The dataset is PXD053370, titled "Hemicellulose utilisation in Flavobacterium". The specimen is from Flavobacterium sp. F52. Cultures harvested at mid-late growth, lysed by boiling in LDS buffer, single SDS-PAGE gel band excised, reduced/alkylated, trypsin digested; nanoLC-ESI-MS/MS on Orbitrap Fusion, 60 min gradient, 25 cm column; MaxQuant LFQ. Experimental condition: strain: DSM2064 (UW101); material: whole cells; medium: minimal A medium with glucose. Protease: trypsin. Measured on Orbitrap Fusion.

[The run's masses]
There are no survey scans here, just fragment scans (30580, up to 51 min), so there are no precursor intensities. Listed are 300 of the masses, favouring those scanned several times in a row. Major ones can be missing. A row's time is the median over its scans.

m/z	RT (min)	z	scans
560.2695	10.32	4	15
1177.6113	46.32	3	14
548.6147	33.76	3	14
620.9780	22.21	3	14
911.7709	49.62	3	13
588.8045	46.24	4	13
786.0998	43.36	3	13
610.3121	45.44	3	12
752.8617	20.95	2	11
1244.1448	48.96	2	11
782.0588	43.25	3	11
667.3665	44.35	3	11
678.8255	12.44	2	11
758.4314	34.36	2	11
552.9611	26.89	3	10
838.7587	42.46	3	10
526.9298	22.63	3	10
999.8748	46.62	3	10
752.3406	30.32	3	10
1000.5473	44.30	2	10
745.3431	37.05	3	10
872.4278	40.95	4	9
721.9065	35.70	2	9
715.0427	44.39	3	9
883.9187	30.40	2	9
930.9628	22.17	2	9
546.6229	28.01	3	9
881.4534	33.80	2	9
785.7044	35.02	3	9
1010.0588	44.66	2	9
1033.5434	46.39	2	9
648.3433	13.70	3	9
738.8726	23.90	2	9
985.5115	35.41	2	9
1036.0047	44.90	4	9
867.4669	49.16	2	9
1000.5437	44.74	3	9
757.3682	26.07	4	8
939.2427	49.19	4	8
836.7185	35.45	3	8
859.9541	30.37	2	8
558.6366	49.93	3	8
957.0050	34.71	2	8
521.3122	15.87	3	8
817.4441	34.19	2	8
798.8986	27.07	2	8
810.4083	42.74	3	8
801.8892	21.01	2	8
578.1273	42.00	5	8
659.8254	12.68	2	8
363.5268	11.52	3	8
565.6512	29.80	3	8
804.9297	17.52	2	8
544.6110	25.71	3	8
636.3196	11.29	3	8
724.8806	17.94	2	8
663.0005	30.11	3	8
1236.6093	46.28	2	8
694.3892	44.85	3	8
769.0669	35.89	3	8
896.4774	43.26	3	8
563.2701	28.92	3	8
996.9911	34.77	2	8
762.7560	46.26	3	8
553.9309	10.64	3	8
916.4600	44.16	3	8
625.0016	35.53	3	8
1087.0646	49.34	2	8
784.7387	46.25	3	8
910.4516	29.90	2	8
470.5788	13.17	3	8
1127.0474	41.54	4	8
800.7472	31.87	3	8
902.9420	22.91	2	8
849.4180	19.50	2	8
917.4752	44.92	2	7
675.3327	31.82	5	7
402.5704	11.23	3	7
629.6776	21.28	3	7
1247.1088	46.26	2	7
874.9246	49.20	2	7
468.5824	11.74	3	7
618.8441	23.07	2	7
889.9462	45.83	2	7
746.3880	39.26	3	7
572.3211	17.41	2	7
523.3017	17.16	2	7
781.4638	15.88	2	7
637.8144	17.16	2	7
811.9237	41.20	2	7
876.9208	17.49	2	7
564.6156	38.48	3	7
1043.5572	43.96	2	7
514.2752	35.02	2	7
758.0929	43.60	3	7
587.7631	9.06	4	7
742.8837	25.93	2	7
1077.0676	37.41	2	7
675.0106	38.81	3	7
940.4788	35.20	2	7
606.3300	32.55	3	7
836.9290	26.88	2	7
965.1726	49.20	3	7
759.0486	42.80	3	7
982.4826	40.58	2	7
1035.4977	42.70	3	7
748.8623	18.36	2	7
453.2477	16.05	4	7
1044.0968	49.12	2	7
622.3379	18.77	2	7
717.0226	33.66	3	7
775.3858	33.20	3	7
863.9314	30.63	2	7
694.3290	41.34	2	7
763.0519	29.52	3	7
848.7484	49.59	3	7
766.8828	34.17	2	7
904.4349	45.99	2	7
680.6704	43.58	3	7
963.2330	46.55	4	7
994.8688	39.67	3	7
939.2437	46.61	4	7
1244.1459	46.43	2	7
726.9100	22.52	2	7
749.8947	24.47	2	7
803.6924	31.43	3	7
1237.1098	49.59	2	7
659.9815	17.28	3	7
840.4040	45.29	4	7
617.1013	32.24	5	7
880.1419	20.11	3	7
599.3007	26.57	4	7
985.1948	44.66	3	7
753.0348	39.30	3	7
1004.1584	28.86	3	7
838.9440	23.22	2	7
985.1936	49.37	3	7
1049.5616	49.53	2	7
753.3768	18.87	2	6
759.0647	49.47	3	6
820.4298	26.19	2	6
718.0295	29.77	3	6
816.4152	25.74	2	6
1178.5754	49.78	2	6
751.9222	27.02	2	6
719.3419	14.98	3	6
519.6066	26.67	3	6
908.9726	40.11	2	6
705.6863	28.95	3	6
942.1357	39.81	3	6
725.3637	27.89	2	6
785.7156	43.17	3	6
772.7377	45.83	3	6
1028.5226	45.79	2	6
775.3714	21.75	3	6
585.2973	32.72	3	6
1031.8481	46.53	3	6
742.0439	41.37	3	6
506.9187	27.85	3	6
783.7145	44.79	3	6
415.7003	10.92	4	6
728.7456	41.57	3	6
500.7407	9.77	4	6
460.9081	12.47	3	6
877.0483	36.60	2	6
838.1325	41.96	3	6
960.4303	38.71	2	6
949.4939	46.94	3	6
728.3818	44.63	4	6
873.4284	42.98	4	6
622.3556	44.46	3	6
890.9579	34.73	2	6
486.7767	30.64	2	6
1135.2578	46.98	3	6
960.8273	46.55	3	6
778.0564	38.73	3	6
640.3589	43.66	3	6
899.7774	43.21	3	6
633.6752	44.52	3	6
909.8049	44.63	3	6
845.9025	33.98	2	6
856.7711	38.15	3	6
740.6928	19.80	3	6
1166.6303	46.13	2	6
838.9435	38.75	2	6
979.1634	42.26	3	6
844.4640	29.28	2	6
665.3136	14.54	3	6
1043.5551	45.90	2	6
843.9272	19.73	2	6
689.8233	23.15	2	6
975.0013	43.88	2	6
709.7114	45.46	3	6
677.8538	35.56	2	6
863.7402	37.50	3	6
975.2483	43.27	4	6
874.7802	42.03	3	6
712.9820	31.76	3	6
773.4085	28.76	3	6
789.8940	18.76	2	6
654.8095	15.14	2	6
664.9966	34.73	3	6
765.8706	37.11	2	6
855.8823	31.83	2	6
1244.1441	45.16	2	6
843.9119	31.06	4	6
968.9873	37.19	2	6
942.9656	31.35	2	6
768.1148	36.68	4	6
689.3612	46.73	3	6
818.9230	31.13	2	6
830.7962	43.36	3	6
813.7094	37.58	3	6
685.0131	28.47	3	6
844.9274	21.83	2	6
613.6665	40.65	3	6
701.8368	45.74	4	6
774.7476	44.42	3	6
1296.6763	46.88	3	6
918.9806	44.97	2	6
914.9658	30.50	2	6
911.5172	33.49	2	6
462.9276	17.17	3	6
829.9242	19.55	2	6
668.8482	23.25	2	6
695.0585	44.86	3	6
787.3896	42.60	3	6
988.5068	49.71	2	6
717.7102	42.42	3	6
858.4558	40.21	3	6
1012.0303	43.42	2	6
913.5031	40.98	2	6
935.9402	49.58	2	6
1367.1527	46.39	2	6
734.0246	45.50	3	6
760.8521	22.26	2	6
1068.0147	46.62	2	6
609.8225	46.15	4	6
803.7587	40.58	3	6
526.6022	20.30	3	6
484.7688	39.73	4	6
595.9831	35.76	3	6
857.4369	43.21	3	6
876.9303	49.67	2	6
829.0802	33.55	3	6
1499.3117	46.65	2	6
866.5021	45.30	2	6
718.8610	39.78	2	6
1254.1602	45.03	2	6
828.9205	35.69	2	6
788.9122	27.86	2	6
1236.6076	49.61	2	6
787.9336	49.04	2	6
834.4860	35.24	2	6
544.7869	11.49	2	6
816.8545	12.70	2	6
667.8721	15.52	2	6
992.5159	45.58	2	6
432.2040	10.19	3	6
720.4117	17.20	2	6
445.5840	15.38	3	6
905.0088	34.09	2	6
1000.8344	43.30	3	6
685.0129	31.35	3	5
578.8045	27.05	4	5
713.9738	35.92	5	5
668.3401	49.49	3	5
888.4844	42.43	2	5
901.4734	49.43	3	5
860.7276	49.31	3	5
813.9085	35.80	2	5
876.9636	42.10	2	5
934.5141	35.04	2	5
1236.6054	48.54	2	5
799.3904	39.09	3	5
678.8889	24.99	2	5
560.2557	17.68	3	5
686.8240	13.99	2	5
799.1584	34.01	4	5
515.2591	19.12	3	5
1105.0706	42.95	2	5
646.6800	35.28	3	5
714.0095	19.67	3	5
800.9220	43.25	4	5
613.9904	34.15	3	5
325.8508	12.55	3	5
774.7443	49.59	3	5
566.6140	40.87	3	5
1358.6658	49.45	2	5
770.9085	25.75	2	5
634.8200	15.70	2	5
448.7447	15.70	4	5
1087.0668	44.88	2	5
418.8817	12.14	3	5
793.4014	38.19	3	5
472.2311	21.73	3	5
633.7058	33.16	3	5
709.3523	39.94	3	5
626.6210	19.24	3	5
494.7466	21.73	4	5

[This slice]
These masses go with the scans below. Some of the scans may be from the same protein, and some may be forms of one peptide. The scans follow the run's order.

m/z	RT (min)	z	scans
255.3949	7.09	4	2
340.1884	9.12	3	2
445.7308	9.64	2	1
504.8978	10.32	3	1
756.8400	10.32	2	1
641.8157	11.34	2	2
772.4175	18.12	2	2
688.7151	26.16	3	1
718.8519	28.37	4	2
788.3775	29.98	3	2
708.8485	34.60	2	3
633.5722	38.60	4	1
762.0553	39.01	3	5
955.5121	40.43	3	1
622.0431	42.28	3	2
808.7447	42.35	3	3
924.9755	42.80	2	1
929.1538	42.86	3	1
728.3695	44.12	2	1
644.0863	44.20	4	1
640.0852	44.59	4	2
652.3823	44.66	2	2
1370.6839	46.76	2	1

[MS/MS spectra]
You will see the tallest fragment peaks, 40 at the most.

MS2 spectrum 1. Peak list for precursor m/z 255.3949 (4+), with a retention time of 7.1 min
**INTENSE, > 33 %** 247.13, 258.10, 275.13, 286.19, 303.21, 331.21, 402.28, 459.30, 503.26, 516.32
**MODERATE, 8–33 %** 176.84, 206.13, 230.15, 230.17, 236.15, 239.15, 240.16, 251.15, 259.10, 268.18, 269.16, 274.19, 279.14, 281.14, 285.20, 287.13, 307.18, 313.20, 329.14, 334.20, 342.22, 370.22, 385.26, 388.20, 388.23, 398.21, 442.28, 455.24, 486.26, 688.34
Match: HHLDGGVRK
Confidence: 90%
Identified fragments: 275.13 b2, 286.19 y2-NH3, 516.32 y5, 402.28 y3, 247.13 a2, 459.30 y4, 303.21 y2, 385.26 y3-NH3, 442.28 y4-NH3, 313.20 internal GVR, 230.15 y4 2+, 388.20 b3, 285.20 y2-H2O, 251.15 internal HL, 307.18 y6-H2O 2+

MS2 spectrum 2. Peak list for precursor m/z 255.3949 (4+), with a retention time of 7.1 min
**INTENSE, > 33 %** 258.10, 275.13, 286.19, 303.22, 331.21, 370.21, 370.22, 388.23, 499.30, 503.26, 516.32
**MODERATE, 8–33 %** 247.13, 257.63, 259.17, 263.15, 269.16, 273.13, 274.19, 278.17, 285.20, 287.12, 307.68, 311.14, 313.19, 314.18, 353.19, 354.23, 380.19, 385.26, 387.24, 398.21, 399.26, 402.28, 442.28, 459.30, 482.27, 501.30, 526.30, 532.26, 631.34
Same precursor as scan 1 and at about the same time. Recurring here: scan 1's b2, y2, y3, y4 and y5.
Match: HHLDGGVRK
Confidence: 90%
Identified fragments: 275.13 b2, 286.19 y2-NH3, 303.22 y2, 516.32 y5, 499.30 y5-NH3, 459.30 y4, 631.34 y6, 247.13 a2, 402.28 y3, 285.20 y2-H2O, 442.28 y4-NH3, 385.26 y3-NH3

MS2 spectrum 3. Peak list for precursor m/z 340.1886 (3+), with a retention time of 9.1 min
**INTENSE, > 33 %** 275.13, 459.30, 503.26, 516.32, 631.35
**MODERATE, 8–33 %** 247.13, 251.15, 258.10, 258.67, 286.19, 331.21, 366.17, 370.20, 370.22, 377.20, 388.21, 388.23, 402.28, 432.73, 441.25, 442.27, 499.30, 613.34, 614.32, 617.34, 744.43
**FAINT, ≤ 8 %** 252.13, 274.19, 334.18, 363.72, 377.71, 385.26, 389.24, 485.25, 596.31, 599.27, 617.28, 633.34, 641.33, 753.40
The same neutral mass as scan 1, at another charge, but 2 min later. The peaks in common include scan 1's b2, b3, y3, y4 and y5.
Match: HHLDGGVRK
Confidence: 99%
Identified fragments: 516.32 y5, 631.35 y6, 275.13 b2, 459.30 y4, 441.25 y8 2+, 744.43 y7, 247.13 a2, 499.30 y5-NH3, 613.34 y6-H2O, 388.21 b3, 370.20 b3-H2O, 258.67 y5 2+, 366.17 internal HLD, 370.22 internal GGVR, 286.19 y2-NH3, 251.15 internal HL, 432.73 y8-NH3 2+, 614.32 y6-NH3, 442.27 y4-NH3, 402.28 y3, 363.72 y7-H2O 2+, 385.26 y3-NH3, 334.18 precursor-H2O 3+, 617.28 b6, 599.27 b6-H2O

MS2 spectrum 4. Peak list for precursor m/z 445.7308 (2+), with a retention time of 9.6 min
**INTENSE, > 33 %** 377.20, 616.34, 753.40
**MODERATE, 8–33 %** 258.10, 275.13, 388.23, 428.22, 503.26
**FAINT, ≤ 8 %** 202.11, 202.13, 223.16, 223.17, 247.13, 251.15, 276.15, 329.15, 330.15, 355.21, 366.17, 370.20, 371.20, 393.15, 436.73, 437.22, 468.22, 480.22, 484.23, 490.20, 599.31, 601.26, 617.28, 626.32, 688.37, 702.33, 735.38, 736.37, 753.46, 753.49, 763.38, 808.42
Compared with scan 3, the neutral mass is about 128.10 Da lighter. Recurring here: that scan's b2 and b6. Moved by the same mass, divided by the ion's charge: that scan's y5 to 388.23 (y4 here), y6 to 503.26 (y5 here), y7 to 616.34 (y6 here), y8 2+ to 377.20 (y7 2+ here).
Match: HHLDGGVR
Confidence: 99%
Identified fragments: 616.34 y6, 753.40 y7, 377.20 y7 2+, 503.26 y5, 388.23 y4, 275.13 b2, 436.73 precursor-H2O 2+, 736.37 y7-NH3, 247.13 a2, 371.20 y4-NH3, 370.20 b3-H2O, 617.28 b6, 599.31 y6-NH3, 437.22 precursor-NH3 2+, 735.38 y7-H2O, 366.17 internal HLD

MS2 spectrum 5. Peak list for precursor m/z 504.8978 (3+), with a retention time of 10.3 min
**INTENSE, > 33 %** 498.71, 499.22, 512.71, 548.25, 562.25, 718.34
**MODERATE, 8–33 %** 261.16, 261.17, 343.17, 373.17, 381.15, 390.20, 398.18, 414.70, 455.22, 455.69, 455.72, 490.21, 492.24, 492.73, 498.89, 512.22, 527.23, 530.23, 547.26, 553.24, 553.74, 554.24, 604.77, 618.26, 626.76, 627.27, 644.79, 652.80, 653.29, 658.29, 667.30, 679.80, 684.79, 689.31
Match: HASFSHQDNVENK
Confidence: 99%
Identified fragments: 512.71 b9 2+, 499.22 precursor-NH3 3+, 562.25 b10 2+, 718.34 y6, 373.17 y3-NH3, 455.69 b8 2+, 530.23 b5, 618.26 b11-NH3 2+, 512.22 b5-H2O, 626.76 b11 2+, 667.30 b6, 414.70 y7-H2O 2+, 261.16 y2, 679.80 y12-NH3 2+, 652.80 y11 2+, 492.24 y8 2+, 390.20 y3, 398.18 b7 2+, 498.89 precursor-H2O 3+, 553.74 b10-NH3 2+, 381.15 internal HQD, 527.23 y9-NH3 2+, 553.24 b10-H2O 2+

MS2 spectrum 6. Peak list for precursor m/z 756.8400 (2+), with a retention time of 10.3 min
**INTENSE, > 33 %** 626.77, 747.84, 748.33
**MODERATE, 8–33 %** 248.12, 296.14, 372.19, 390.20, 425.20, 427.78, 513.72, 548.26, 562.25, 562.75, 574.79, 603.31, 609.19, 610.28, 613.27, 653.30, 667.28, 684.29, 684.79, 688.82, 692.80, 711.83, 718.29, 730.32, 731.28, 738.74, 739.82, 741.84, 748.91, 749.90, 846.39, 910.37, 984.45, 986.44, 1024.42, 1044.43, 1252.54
Match: HASFSHQDNVENK
Confidence: 99%
Identified fragments: 748.33 precursor-NH3 2+, 626.77 b11 2+, 747.84 precursor-H2O 2+, 1024.42 b9, 910.37 b8, 846.39 y7, 296.14 b3, 372.19 y3-H2O, 562.25 b10 2+, 603.31 y5, 1252.54 b11

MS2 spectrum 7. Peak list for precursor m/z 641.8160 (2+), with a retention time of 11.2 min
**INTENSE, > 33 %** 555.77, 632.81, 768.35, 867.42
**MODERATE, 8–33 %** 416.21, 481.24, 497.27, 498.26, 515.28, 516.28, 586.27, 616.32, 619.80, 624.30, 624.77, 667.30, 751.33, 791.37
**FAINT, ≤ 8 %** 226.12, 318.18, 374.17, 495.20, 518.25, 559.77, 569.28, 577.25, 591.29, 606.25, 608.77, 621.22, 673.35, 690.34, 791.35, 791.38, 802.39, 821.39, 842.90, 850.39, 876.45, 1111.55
Match: TADKVTGEYNGK
Confidence: 99%
Identified fragments: 768.35 y7, 555.77 y10 2+, 867.42 y8, 632.81 precursor-H2O 2+, 616.32 b6, 667.30 y6, 515.28 b5, 481.24 y4, 416.21 b4, 497.27 b5-H2O, 751.33 y7-NH3, 498.26 y9 2+, 318.18 y3, 673.35 b7, 591.29 y11 2+, 850.39 y8-NH3, 802.39 b8

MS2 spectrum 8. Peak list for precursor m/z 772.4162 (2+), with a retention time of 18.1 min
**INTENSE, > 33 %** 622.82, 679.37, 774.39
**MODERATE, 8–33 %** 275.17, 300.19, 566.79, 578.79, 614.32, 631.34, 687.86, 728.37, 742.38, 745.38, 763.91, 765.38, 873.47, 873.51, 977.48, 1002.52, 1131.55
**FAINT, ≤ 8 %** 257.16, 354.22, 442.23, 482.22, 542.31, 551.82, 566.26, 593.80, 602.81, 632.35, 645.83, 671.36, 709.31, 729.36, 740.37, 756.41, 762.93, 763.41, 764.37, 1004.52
Match: SVLLEEKNNEIQK
Confidence: 99%
Identified fragments: 679.37 y11 2+, 622.82 y10 2+, 763.91 precursor-NH3 2+, 745.38 y6, 873.47 y7, 1002.52 y8, 300.19 b3, 275.17 y2, 578.79 b10 2+, 631.34 y5, 1131.55 y9, 671.36 b6, 542.31 b5, 763.41 precursor-H2O 2+

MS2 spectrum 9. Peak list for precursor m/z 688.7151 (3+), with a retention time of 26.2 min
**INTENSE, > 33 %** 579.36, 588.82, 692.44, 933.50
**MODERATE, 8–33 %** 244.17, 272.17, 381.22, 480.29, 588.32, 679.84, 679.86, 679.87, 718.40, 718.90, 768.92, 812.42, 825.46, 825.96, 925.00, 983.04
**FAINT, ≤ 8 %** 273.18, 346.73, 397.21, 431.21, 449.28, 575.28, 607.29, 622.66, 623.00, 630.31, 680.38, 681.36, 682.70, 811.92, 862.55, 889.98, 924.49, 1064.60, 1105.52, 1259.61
Match: VVSELTGKADSDGIIVVHPK
Confidence: 99%
Identified fragments: 933.50 y18 2+, 692.44 y6, 579.36 y5, 768.92 y15 2+, 825.96 y16 2+ isotope, 480.29 y4, 825.46 y16 2+, 925.00 y18-H2O 2+ isotope, 718.90 y14 2+ isotope, 718.40 y14 2+, 381.22 y3, 983.04 y19 2+, 244.17 y2, 862.55 y8, 889.98 y17 2+, 397.21 b4-H2O, 924.49 y18-H2O 2+, 623.00 y18 3+ isotope, 431.21 internal SELT, 630.31 b13 2+, 346.73 y6 2+, 622.66 y18 3+, 1259.61 b13, 1064.60 y10, 449.28 internal IVVH, 682.70 precursor-H2O 3+

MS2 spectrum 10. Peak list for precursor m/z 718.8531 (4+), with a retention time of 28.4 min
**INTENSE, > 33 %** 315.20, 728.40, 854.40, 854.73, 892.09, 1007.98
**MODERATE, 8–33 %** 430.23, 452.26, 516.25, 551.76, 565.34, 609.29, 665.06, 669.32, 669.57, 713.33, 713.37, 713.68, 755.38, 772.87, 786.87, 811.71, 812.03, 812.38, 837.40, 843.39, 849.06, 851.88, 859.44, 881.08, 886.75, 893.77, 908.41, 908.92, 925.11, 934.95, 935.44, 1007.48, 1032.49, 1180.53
Match: VVIQEDGERKEMELNAGDMYLHPAK
Confidence: 90%
Identified fragments: 892.09 y23 3+, 854.73 y22 3+ isotope, 728.40 y6, 315.20 y3, 1007.98 b18 2+ isotope, 854.40 y22 3+, 669.57 y23 4+ isotope, 925.11 y24 3+, 1007.48 b18 2+, 811.71 y21 3+, 786.87 y14-NH3 2+, 565.34 y5, 669.32 y23 4+, 859.44 y7, 516.25 y9 2+, 430.23 y7 2+, 452.26 y4, 551.76 y10 2+

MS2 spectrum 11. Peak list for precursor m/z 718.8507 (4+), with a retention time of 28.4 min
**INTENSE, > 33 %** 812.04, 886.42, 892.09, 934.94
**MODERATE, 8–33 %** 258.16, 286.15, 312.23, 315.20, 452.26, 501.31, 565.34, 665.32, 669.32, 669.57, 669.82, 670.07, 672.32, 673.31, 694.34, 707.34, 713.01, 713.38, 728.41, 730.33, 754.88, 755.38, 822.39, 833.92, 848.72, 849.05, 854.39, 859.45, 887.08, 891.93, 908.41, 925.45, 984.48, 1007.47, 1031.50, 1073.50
Same precursor as scan 10 and at about the same time. Recurring here: scan 10's y3, y4, y5, y6, y7, y22 3+, y23 3+ and y23 4+.
Match: VVIQEDGERKEMELNAGDMYLHPAK
Confidence: 90%
Identified fragments: 892.09 y23 3+, 669.82 y23 4+ 2nd isotope, 669.32 y23 4+, 1007.47 b18 2+, 670.07 y23 4+ 3rd isotope, 854.39 y22 3+, 728.41 y6, 669.57 y23 4+ isotope, 1031.50 y9, 859.45 y7, 452.26 y4, 315.20 y3, 565.34 y5, 312.23 b3

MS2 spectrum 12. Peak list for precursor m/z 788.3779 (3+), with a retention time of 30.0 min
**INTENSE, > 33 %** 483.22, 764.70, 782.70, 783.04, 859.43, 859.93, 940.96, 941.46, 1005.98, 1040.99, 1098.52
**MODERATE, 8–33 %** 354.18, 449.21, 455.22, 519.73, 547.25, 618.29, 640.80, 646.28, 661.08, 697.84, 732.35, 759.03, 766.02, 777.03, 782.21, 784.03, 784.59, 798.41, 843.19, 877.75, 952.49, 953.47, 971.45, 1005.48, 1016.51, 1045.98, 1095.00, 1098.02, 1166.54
Match: APNAEYPNIINKNDIENYDR
Confidence: 90%
Identified fragments: 764.70 y19 3+, 859.93 y14 2+ isotope, 1098.52 y18 2+ isotope, 941.46 y15 2+ isotope, 782.70 precursor-NH3 3+, 1040.99 y17 2+, 859.43 y14 2+, 483.22 b5, 940.96 y15 2+, 1098.02 y18 2+, 732.35 y18 3+, 1005.48 y16 2+, 1095.00 b19 2+, 640.80 y10 2+, 618.29 a6, 646.28 b6, 354.18 b4, 455.22 a5, 1166.54 y9, 519.73 y8 2+

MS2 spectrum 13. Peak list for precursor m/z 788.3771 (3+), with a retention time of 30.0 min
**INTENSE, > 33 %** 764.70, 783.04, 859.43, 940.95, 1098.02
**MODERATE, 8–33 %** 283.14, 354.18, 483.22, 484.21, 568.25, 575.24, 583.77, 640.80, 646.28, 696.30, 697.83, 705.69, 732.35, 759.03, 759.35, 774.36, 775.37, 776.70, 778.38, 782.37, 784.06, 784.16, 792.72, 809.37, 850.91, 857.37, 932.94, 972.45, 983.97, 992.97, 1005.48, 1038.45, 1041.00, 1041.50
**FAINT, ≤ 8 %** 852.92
Same precursor as scan 12 and at about the same time. Recurring here: that scan's y10 2+, y14 2+, y15 2+, y16 2+, y17 2+, y18 2+, y18 3+ and y19 3+.
Match: APNAEYPNIINKNDIENYDR
Confidence: 99%
Identified fragments: 764.70 y19 3+, 859.43 y14 2+, 1098.02 y18 2+, 940.95 y15 2+, 1005.48 y16 2+, 1041.50 y17 2+ isotope, 696.30 y5, 732.35 y18 3+, 782.37 precursor-H2O 3+, 354.18 b4, 483.22 b5, 646.28 b6, 1041.00 y17 2+, 809.37 y6, 850.91 y14-NH3 2+, 640.80 y10 2+, 283.14 b3, 583.77 y9 2+, 575.24 internal PNAEY, 1038.45 y8, 857.37 b8

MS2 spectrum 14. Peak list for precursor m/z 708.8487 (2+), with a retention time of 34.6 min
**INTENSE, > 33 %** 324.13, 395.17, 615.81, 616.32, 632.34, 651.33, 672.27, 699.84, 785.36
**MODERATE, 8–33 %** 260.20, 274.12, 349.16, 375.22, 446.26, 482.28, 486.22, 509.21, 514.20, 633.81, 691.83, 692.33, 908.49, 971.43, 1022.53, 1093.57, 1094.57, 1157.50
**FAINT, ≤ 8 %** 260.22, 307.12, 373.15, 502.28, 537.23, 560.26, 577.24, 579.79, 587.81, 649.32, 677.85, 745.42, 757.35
Match: DAHANYLWADLK
Confidence: 99%
Identified fragments: 616.32 y10 2+ isotope, 615.81 y10 2+, 324.13 b3, 632.34 y5, 395.17 b4, 785.36 b7, 672.27 b6, 651.33 y11 2+, 699.84 precursor-H2O 2+, 509.21 b5, 1157.50 b10, 1022.53 y8, 1093.57 y9, 446.26 y4, 486.22 b8 2+, 260.20 y2, 971.43 b8, 375.22 y3, 908.49 y7, 745.42 y6

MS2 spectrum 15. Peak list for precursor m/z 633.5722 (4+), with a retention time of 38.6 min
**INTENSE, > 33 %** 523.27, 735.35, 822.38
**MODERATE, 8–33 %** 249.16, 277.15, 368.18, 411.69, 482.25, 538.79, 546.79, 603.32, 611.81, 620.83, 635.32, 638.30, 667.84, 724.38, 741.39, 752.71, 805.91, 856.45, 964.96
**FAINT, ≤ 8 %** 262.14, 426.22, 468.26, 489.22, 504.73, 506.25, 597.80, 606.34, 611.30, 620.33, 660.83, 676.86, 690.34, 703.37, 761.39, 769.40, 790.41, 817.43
Match: YLLTIHDVHFIEEVSPDPNHR
Confidence: 99%
Identified fragments: 523.27 y4, 735.35 y6, 822.38 y7, 805.91 b13 2+, 638.30 y5, 741.39 b12 2+, 368.18 y6 2+, 249.16 a2, 277.15 b2, 411.69 y7 2+, 620.83 b10 2+ isotope, 856.45 b7, 546.79 b9 2+, 620.33 b10 2+, 426.22 y3, 262.14 y4 2+, 676.86 b11 2+, 506.25 y4-NH3, 489.22 internal HDVH

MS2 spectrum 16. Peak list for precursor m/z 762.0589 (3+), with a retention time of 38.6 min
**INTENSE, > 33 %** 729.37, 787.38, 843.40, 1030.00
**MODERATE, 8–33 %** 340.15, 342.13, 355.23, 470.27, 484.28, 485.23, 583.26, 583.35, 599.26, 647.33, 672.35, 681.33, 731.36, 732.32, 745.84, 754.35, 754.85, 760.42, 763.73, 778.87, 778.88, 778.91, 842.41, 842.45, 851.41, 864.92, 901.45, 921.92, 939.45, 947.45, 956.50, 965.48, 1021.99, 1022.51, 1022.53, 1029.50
Match: IIQEVQPDEIYNLGAMSHVK
Confidence: 99%
Identified fragments: 729.37 y7, 787.38 y14 2+, 1030.00 y18 2+ isotope, 355.23 b3, 851.41 y15 2+, 842.41 y15-H2O 2+, 956.50 y9, 470.27 y4, 842.45 y8, 1029.50 y18 2+, 485.23 internal QEVQ, 583.35 b5, 965.48 y17 2+, 672.35 y6, 484.28 b4, 342.13 internal PDE, 778.87 y14-NH3 2+

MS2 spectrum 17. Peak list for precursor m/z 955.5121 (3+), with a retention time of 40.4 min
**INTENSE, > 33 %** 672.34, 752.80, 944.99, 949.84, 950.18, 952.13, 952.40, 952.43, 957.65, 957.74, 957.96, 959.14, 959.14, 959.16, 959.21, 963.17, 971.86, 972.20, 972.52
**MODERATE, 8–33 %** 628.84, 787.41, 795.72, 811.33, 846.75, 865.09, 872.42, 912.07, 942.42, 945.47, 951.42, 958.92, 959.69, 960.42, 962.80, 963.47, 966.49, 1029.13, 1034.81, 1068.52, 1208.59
Match: RPIHVISANMHSVMNSIFATPLLTSK
Confidence: 60%
Not ruled out: none of these (confidence 40%)
Identified fragments: 950.18 precursor-NH3 3+ isotope, 949.84 precursor-NH3 3+, 672.34 b12 2+, 787.41 b14 2+, 628.84 b11 2+

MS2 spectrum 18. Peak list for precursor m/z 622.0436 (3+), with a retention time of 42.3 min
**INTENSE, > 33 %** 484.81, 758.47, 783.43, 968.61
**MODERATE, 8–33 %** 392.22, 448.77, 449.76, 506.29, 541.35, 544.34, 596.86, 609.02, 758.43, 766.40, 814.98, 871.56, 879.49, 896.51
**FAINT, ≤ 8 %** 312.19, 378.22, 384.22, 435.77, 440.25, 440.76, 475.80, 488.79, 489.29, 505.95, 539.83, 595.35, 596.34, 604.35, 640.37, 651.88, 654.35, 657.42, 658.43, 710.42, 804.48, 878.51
Match: QKINLGELPLTLNAVLK
Confidence: 90%
Identified fragments: 484.81 y9 2+, 783.43 b7, 968.61 y9, 758.47 y7, 766.40 b7-NH3, 896.51 b8, 879.49 b8-NH3, 392.22 b7 2+, 871.56 y8, 448.77 b8 2+, 541.35 y10 2+, 544.34 y5, 475.80 y9-H2O 2+, 440.25 b8-NH3 2+, 878.51 b8-H2O, 604.35 b11 2+, 595.35 b11-H2O 2+, 312.19 internal PLT, 804.48 y15 2+

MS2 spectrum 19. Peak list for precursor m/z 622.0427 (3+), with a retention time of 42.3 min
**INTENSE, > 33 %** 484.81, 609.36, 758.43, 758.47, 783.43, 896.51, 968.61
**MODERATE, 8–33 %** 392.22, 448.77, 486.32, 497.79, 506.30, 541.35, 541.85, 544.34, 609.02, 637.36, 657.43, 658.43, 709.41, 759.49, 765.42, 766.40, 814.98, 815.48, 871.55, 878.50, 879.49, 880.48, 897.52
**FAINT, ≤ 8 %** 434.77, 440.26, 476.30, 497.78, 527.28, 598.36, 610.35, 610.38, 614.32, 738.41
The same precursor as scan 18 and at about the same time. Shared peaks include scan 18's b8, b8 2+, y5, y7, y8, y9, y9 2+ and y10 2+.
Match: QKINLGELPLTLNAVLK
Confidence: 90%
Identified fragments: 968.61 y9, 484.81 y9 2+, 783.43 b7, 896.51 b8, 758.47 y7, 871.55 y8, 879.49 b8-NH3, 766.40 b7-NH3, 448.77 b8 2+, 544.34 y5, 541.85 y10 2+ isotope, 392.22 b7 2+, 541.35 y10 2+, 657.43 y6, 878.50 b8-H2O, 765.42 b7-H2O, 637.36 b6-NH3, 476.30 y9-NH3 2+, 610.35 internal PLTLNA

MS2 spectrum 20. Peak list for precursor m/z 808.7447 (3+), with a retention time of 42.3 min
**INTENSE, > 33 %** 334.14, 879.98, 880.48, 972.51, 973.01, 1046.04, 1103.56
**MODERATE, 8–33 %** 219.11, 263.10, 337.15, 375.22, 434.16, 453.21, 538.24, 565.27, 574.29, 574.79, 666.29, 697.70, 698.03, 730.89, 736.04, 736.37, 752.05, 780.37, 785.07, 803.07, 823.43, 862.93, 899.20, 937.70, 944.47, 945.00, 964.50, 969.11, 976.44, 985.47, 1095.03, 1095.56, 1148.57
Match: AFDFGQLNATLVGNINDMKIDK
Confidence: 90%
Identified fragments: 973.01 y18 2+ isotope, 972.51 y18 2+, 1103.56 y20 2+, 334.14 b3, 880.48 y16 2+ isotope, 1046.04 y19 2+, 879.98 y16 2+, 698.03 y19 3+ isotope, 803.07 precursor-NH3 3+, 823.43 y15 2+, 736.37 y20 3+ isotope, 574.79 y10 2+ isotope, 697.70 y19 3+, 730.89 y13 2+, 574.29 y10 2+, 538.24 b5, 219.11 b2, 1095.03 y20-NH3 2+, 263.10 internal FD, 375.22 y3, 785.07 y21 3+, 666.29 b6, 736.04 y20 3+

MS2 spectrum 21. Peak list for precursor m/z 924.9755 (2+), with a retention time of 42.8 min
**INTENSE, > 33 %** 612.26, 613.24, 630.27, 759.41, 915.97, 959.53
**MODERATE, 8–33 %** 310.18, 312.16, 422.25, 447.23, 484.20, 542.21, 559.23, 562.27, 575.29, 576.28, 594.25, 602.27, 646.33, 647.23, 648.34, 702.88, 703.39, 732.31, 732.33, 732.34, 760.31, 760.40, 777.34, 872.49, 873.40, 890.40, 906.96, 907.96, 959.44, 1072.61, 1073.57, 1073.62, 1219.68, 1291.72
Match: ESLDNAFISIIAQHYK
Confidence: 99%
Identified fragments: 959.53 y8, 759.41 y6, 915.97 precursor-H2O 2+, 630.27 b6, 612.26 b6-H2O, 613.24 b6-NH3, 760.40 y13 2+, 646.33 y5, 760.31 b7-NH3, 777.34 b7, 1073.62 y9 isotope, 1219.68 y10, 542.21 b5-NH3, 1072.61 y9, 575.29 y4, 602.27 a6, 872.49 y7, 447.23 y3, 702.88 y12 2+, 873.40 b8-NH3, 959.44 b9-H2O, 559.23 b5

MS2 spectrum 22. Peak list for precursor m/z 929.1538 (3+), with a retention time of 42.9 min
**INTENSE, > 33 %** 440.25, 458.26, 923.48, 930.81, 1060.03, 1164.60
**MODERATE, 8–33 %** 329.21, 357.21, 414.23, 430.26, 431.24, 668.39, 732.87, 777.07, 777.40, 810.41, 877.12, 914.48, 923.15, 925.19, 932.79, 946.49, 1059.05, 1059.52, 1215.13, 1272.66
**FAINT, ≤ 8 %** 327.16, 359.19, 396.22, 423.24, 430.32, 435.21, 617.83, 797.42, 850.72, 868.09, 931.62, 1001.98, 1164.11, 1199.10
Match: GVSLTPLPETEKPN(+0.98)YIQGLIDDAVSK
Confidence: 30%
Not ruled out: none of these (confidence 70%)
Identified fragments: 1164.60 y21 2+, 458.26 b5, 1060.03 y19 2+ isotope, 923.48 precursor-NH3 3+, 440.25 b5-H2O, 668.39 b7, 430.26 a5, 1215.13 y22 2+, 1059.52 y19 2+, 877.12 y24 3+, 357.21 b4, 923.15 precursor-H2O 3+, 329.21 a4, 946.49 y17 2+, 732.87 b14 2+, 359.19 internal TEK, 1001.98 y18-H2O 2+, 617.83 b12-H2O 2+

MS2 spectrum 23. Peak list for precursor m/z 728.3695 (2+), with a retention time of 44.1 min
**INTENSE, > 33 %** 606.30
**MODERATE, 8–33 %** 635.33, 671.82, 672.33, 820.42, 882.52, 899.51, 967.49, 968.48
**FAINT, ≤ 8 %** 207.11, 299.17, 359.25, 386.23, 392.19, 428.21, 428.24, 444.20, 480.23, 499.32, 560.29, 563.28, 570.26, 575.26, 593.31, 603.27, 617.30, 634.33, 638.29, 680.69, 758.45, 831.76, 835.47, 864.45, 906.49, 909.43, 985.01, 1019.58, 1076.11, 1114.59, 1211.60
Match: IMPFFWSEIASK
Confidence: 85%
Not ruled out: LMPFFWSEIASK (confidence 10%)
The I/L forms fit the peaks equally well.
Identified fragments, taking the likeliest candidate: 606.30 y10 2+, 820.42 y7, 967.49 y8, 671.82 y11 2+, 1211.60 y10, 634.33 y6, 909.43 b7, 392.19 internal PFF

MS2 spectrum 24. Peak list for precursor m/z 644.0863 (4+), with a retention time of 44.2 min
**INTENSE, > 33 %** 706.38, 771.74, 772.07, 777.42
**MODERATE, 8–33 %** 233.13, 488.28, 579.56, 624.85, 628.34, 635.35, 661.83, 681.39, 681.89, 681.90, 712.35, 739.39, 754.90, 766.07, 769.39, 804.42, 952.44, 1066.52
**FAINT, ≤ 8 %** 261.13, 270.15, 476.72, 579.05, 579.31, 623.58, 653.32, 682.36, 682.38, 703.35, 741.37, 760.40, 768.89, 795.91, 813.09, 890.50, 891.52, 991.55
Match: M(+15.99)IPTASHTLEDIKETLAAFEAIR
Confidence: 90%
Identified fragments: 772.07 y21 3+ isotope, 771.74 y21 3+, 777.42 y7, 706.38 y6, 233.13 a2, 635.35 y5, 681.89 y12 2+ isotope, 488.28 y4, 624.85 y11 2+, 739.39 y20 3+, 681.39 y12 2+, 579.31 y21 4+ isotope, 760.40 y7-NH3, 261.13 b2, 991.55 y9, 890.50 y8, 579.05 y21 4+

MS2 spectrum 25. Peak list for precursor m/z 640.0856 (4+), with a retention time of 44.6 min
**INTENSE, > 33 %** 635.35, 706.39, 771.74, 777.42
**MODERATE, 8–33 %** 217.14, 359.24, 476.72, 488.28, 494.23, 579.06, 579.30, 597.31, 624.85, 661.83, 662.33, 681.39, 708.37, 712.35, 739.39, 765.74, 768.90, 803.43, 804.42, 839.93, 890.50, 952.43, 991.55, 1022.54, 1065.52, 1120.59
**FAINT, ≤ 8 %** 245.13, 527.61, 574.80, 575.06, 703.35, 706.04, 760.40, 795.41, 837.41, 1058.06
Relative to scan 24, this peptide measures about 16.00 Da lighter. The peaks in common include scan 24's y7, y8, y9, y11 2+, y12 2+, y20 3+, y21 3+ and y21 4+. Shifted by that mass: that scan's b2 to 245.13.
Match: MIPTASHTLEDIKETLAAFEAIR
Confidence: 99%
Identified fragments: 771.74 y21 3+, 777.42 y7, 706.39 y6, 635.35 y5, 579.30 y21 4+ isotope, 579.06 y21 4+, 488.28 y4, 890.50 y8, 739.39 y20 3+, 991.55 y9, 681.39 y12 2+, 1120.59 y10, 624.85 y11 2+, 359.24 y3, 803.43 y14 2+, 494.23 internal PTASH, 1022.54 y18 2+, 760.40 y7-NH3, 1058.06 y19 2+, 245.13 b2

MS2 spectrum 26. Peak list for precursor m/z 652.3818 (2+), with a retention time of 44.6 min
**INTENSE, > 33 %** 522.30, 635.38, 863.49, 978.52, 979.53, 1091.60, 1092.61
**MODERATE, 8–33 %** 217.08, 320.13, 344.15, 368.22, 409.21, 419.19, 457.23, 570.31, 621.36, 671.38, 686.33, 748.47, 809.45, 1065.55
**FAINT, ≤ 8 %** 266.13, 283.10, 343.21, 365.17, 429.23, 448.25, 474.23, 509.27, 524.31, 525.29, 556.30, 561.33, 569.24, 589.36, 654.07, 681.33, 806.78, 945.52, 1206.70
Match: VLIDDLLLFSR
Confidence: 99%
Identified fragments: 979.53 y8 isotope, 978.52 y8, 635.38 y5, 1092.61 y9 isotope, 1091.60 y9, 863.49 y7, 522.30 y4, 748.47 y6, 409.21 y3, 457.23 internal LIDD, 556.30 b5

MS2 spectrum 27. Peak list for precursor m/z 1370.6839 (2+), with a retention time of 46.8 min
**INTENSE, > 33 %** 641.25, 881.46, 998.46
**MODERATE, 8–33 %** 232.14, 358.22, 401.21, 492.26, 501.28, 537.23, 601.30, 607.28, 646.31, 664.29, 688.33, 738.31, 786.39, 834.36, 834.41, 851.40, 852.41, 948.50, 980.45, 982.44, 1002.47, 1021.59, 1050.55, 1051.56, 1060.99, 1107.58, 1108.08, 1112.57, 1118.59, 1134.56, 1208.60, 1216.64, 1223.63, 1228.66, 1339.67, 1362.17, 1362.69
Match: FYSENPLFPIANTIADINIDM(+15.99)IGR
Confidence: 90%
Identified fragments: 998.46 b8, 641.25 b5, 492.26 y4, 1108.08 y20 2+ isotope, 607.28 y5, 834.41 y7, 980.45 b8-H2O, 851.40 b7, 1107.58 y20 2+, 1050.55 y19 2+, 1362.17 precursor-NH3 2+, 1208.60 b10, 232.14 y2, 738.31 b6, 834.36 b7-NH3

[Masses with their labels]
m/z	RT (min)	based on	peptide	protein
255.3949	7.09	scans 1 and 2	HHLDGGVRK	rpsP
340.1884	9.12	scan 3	HHLDGGVRK	rpsP
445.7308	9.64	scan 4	HHLDGGVR	rpsP
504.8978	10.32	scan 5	HASFSHQDNVENK	-
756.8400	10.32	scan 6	HASFSHQDNVENK	-
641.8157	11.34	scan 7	TADKVTGEYNGK	-
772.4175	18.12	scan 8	SVLLEEKNNEIQK	-
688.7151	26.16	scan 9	VVSELTGKADSDGIIVVHPK	-
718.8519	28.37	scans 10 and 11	VVIQEDGERKEMELNAGDMYLHPAK	-
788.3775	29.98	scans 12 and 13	APNAEYPNIINKNDIENYDR	-
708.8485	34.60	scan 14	DAHANYLWADLK	-
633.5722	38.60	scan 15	YLLTIHDVHFIEEVSPDPNHR	-
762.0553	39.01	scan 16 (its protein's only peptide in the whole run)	IIQEVQPDEIYNLGAMSHVK	gmd (rests on one peptide)
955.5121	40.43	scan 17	RPIHVISANMHSVMNSIFATPLLTSK (uncertain)	-
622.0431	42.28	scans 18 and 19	QKINLGELPLTLNAVLK	-
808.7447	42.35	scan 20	AFDFGQLNATLVGNINDMKIDK	-
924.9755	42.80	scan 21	ESLDNAFISIIAQHYK	-
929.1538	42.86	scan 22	GVSLTPLPETEKPN(+0.98)YIQGLIDDAVSK (only a guess)	-
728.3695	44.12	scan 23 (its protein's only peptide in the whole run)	IMPFFWSEIASK	Phosphoglycerate mutase (A0ABY0LKJ9) (rests on one peptide)
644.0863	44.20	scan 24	M(+15.99)IPTASHTLEDIKETLAAFEAIR	-
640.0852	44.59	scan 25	MIPTASHTLEDIKETLAAFEAIR	-
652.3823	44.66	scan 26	VLIDDLLLFSR	histidine kinase (A0AAC9CXA0)
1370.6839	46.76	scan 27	FYSENPLFPIANTIADINIDM(+15.99)IGR	-

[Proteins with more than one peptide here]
- Scans 1, 2, 3 and 4: 2 peptides of Small ribosomal subunit protein bS16 (rpsP, A0A1G5BCA0, Flavobacterium anhuiense). These scans cover residues 83-91 of its 186 residues.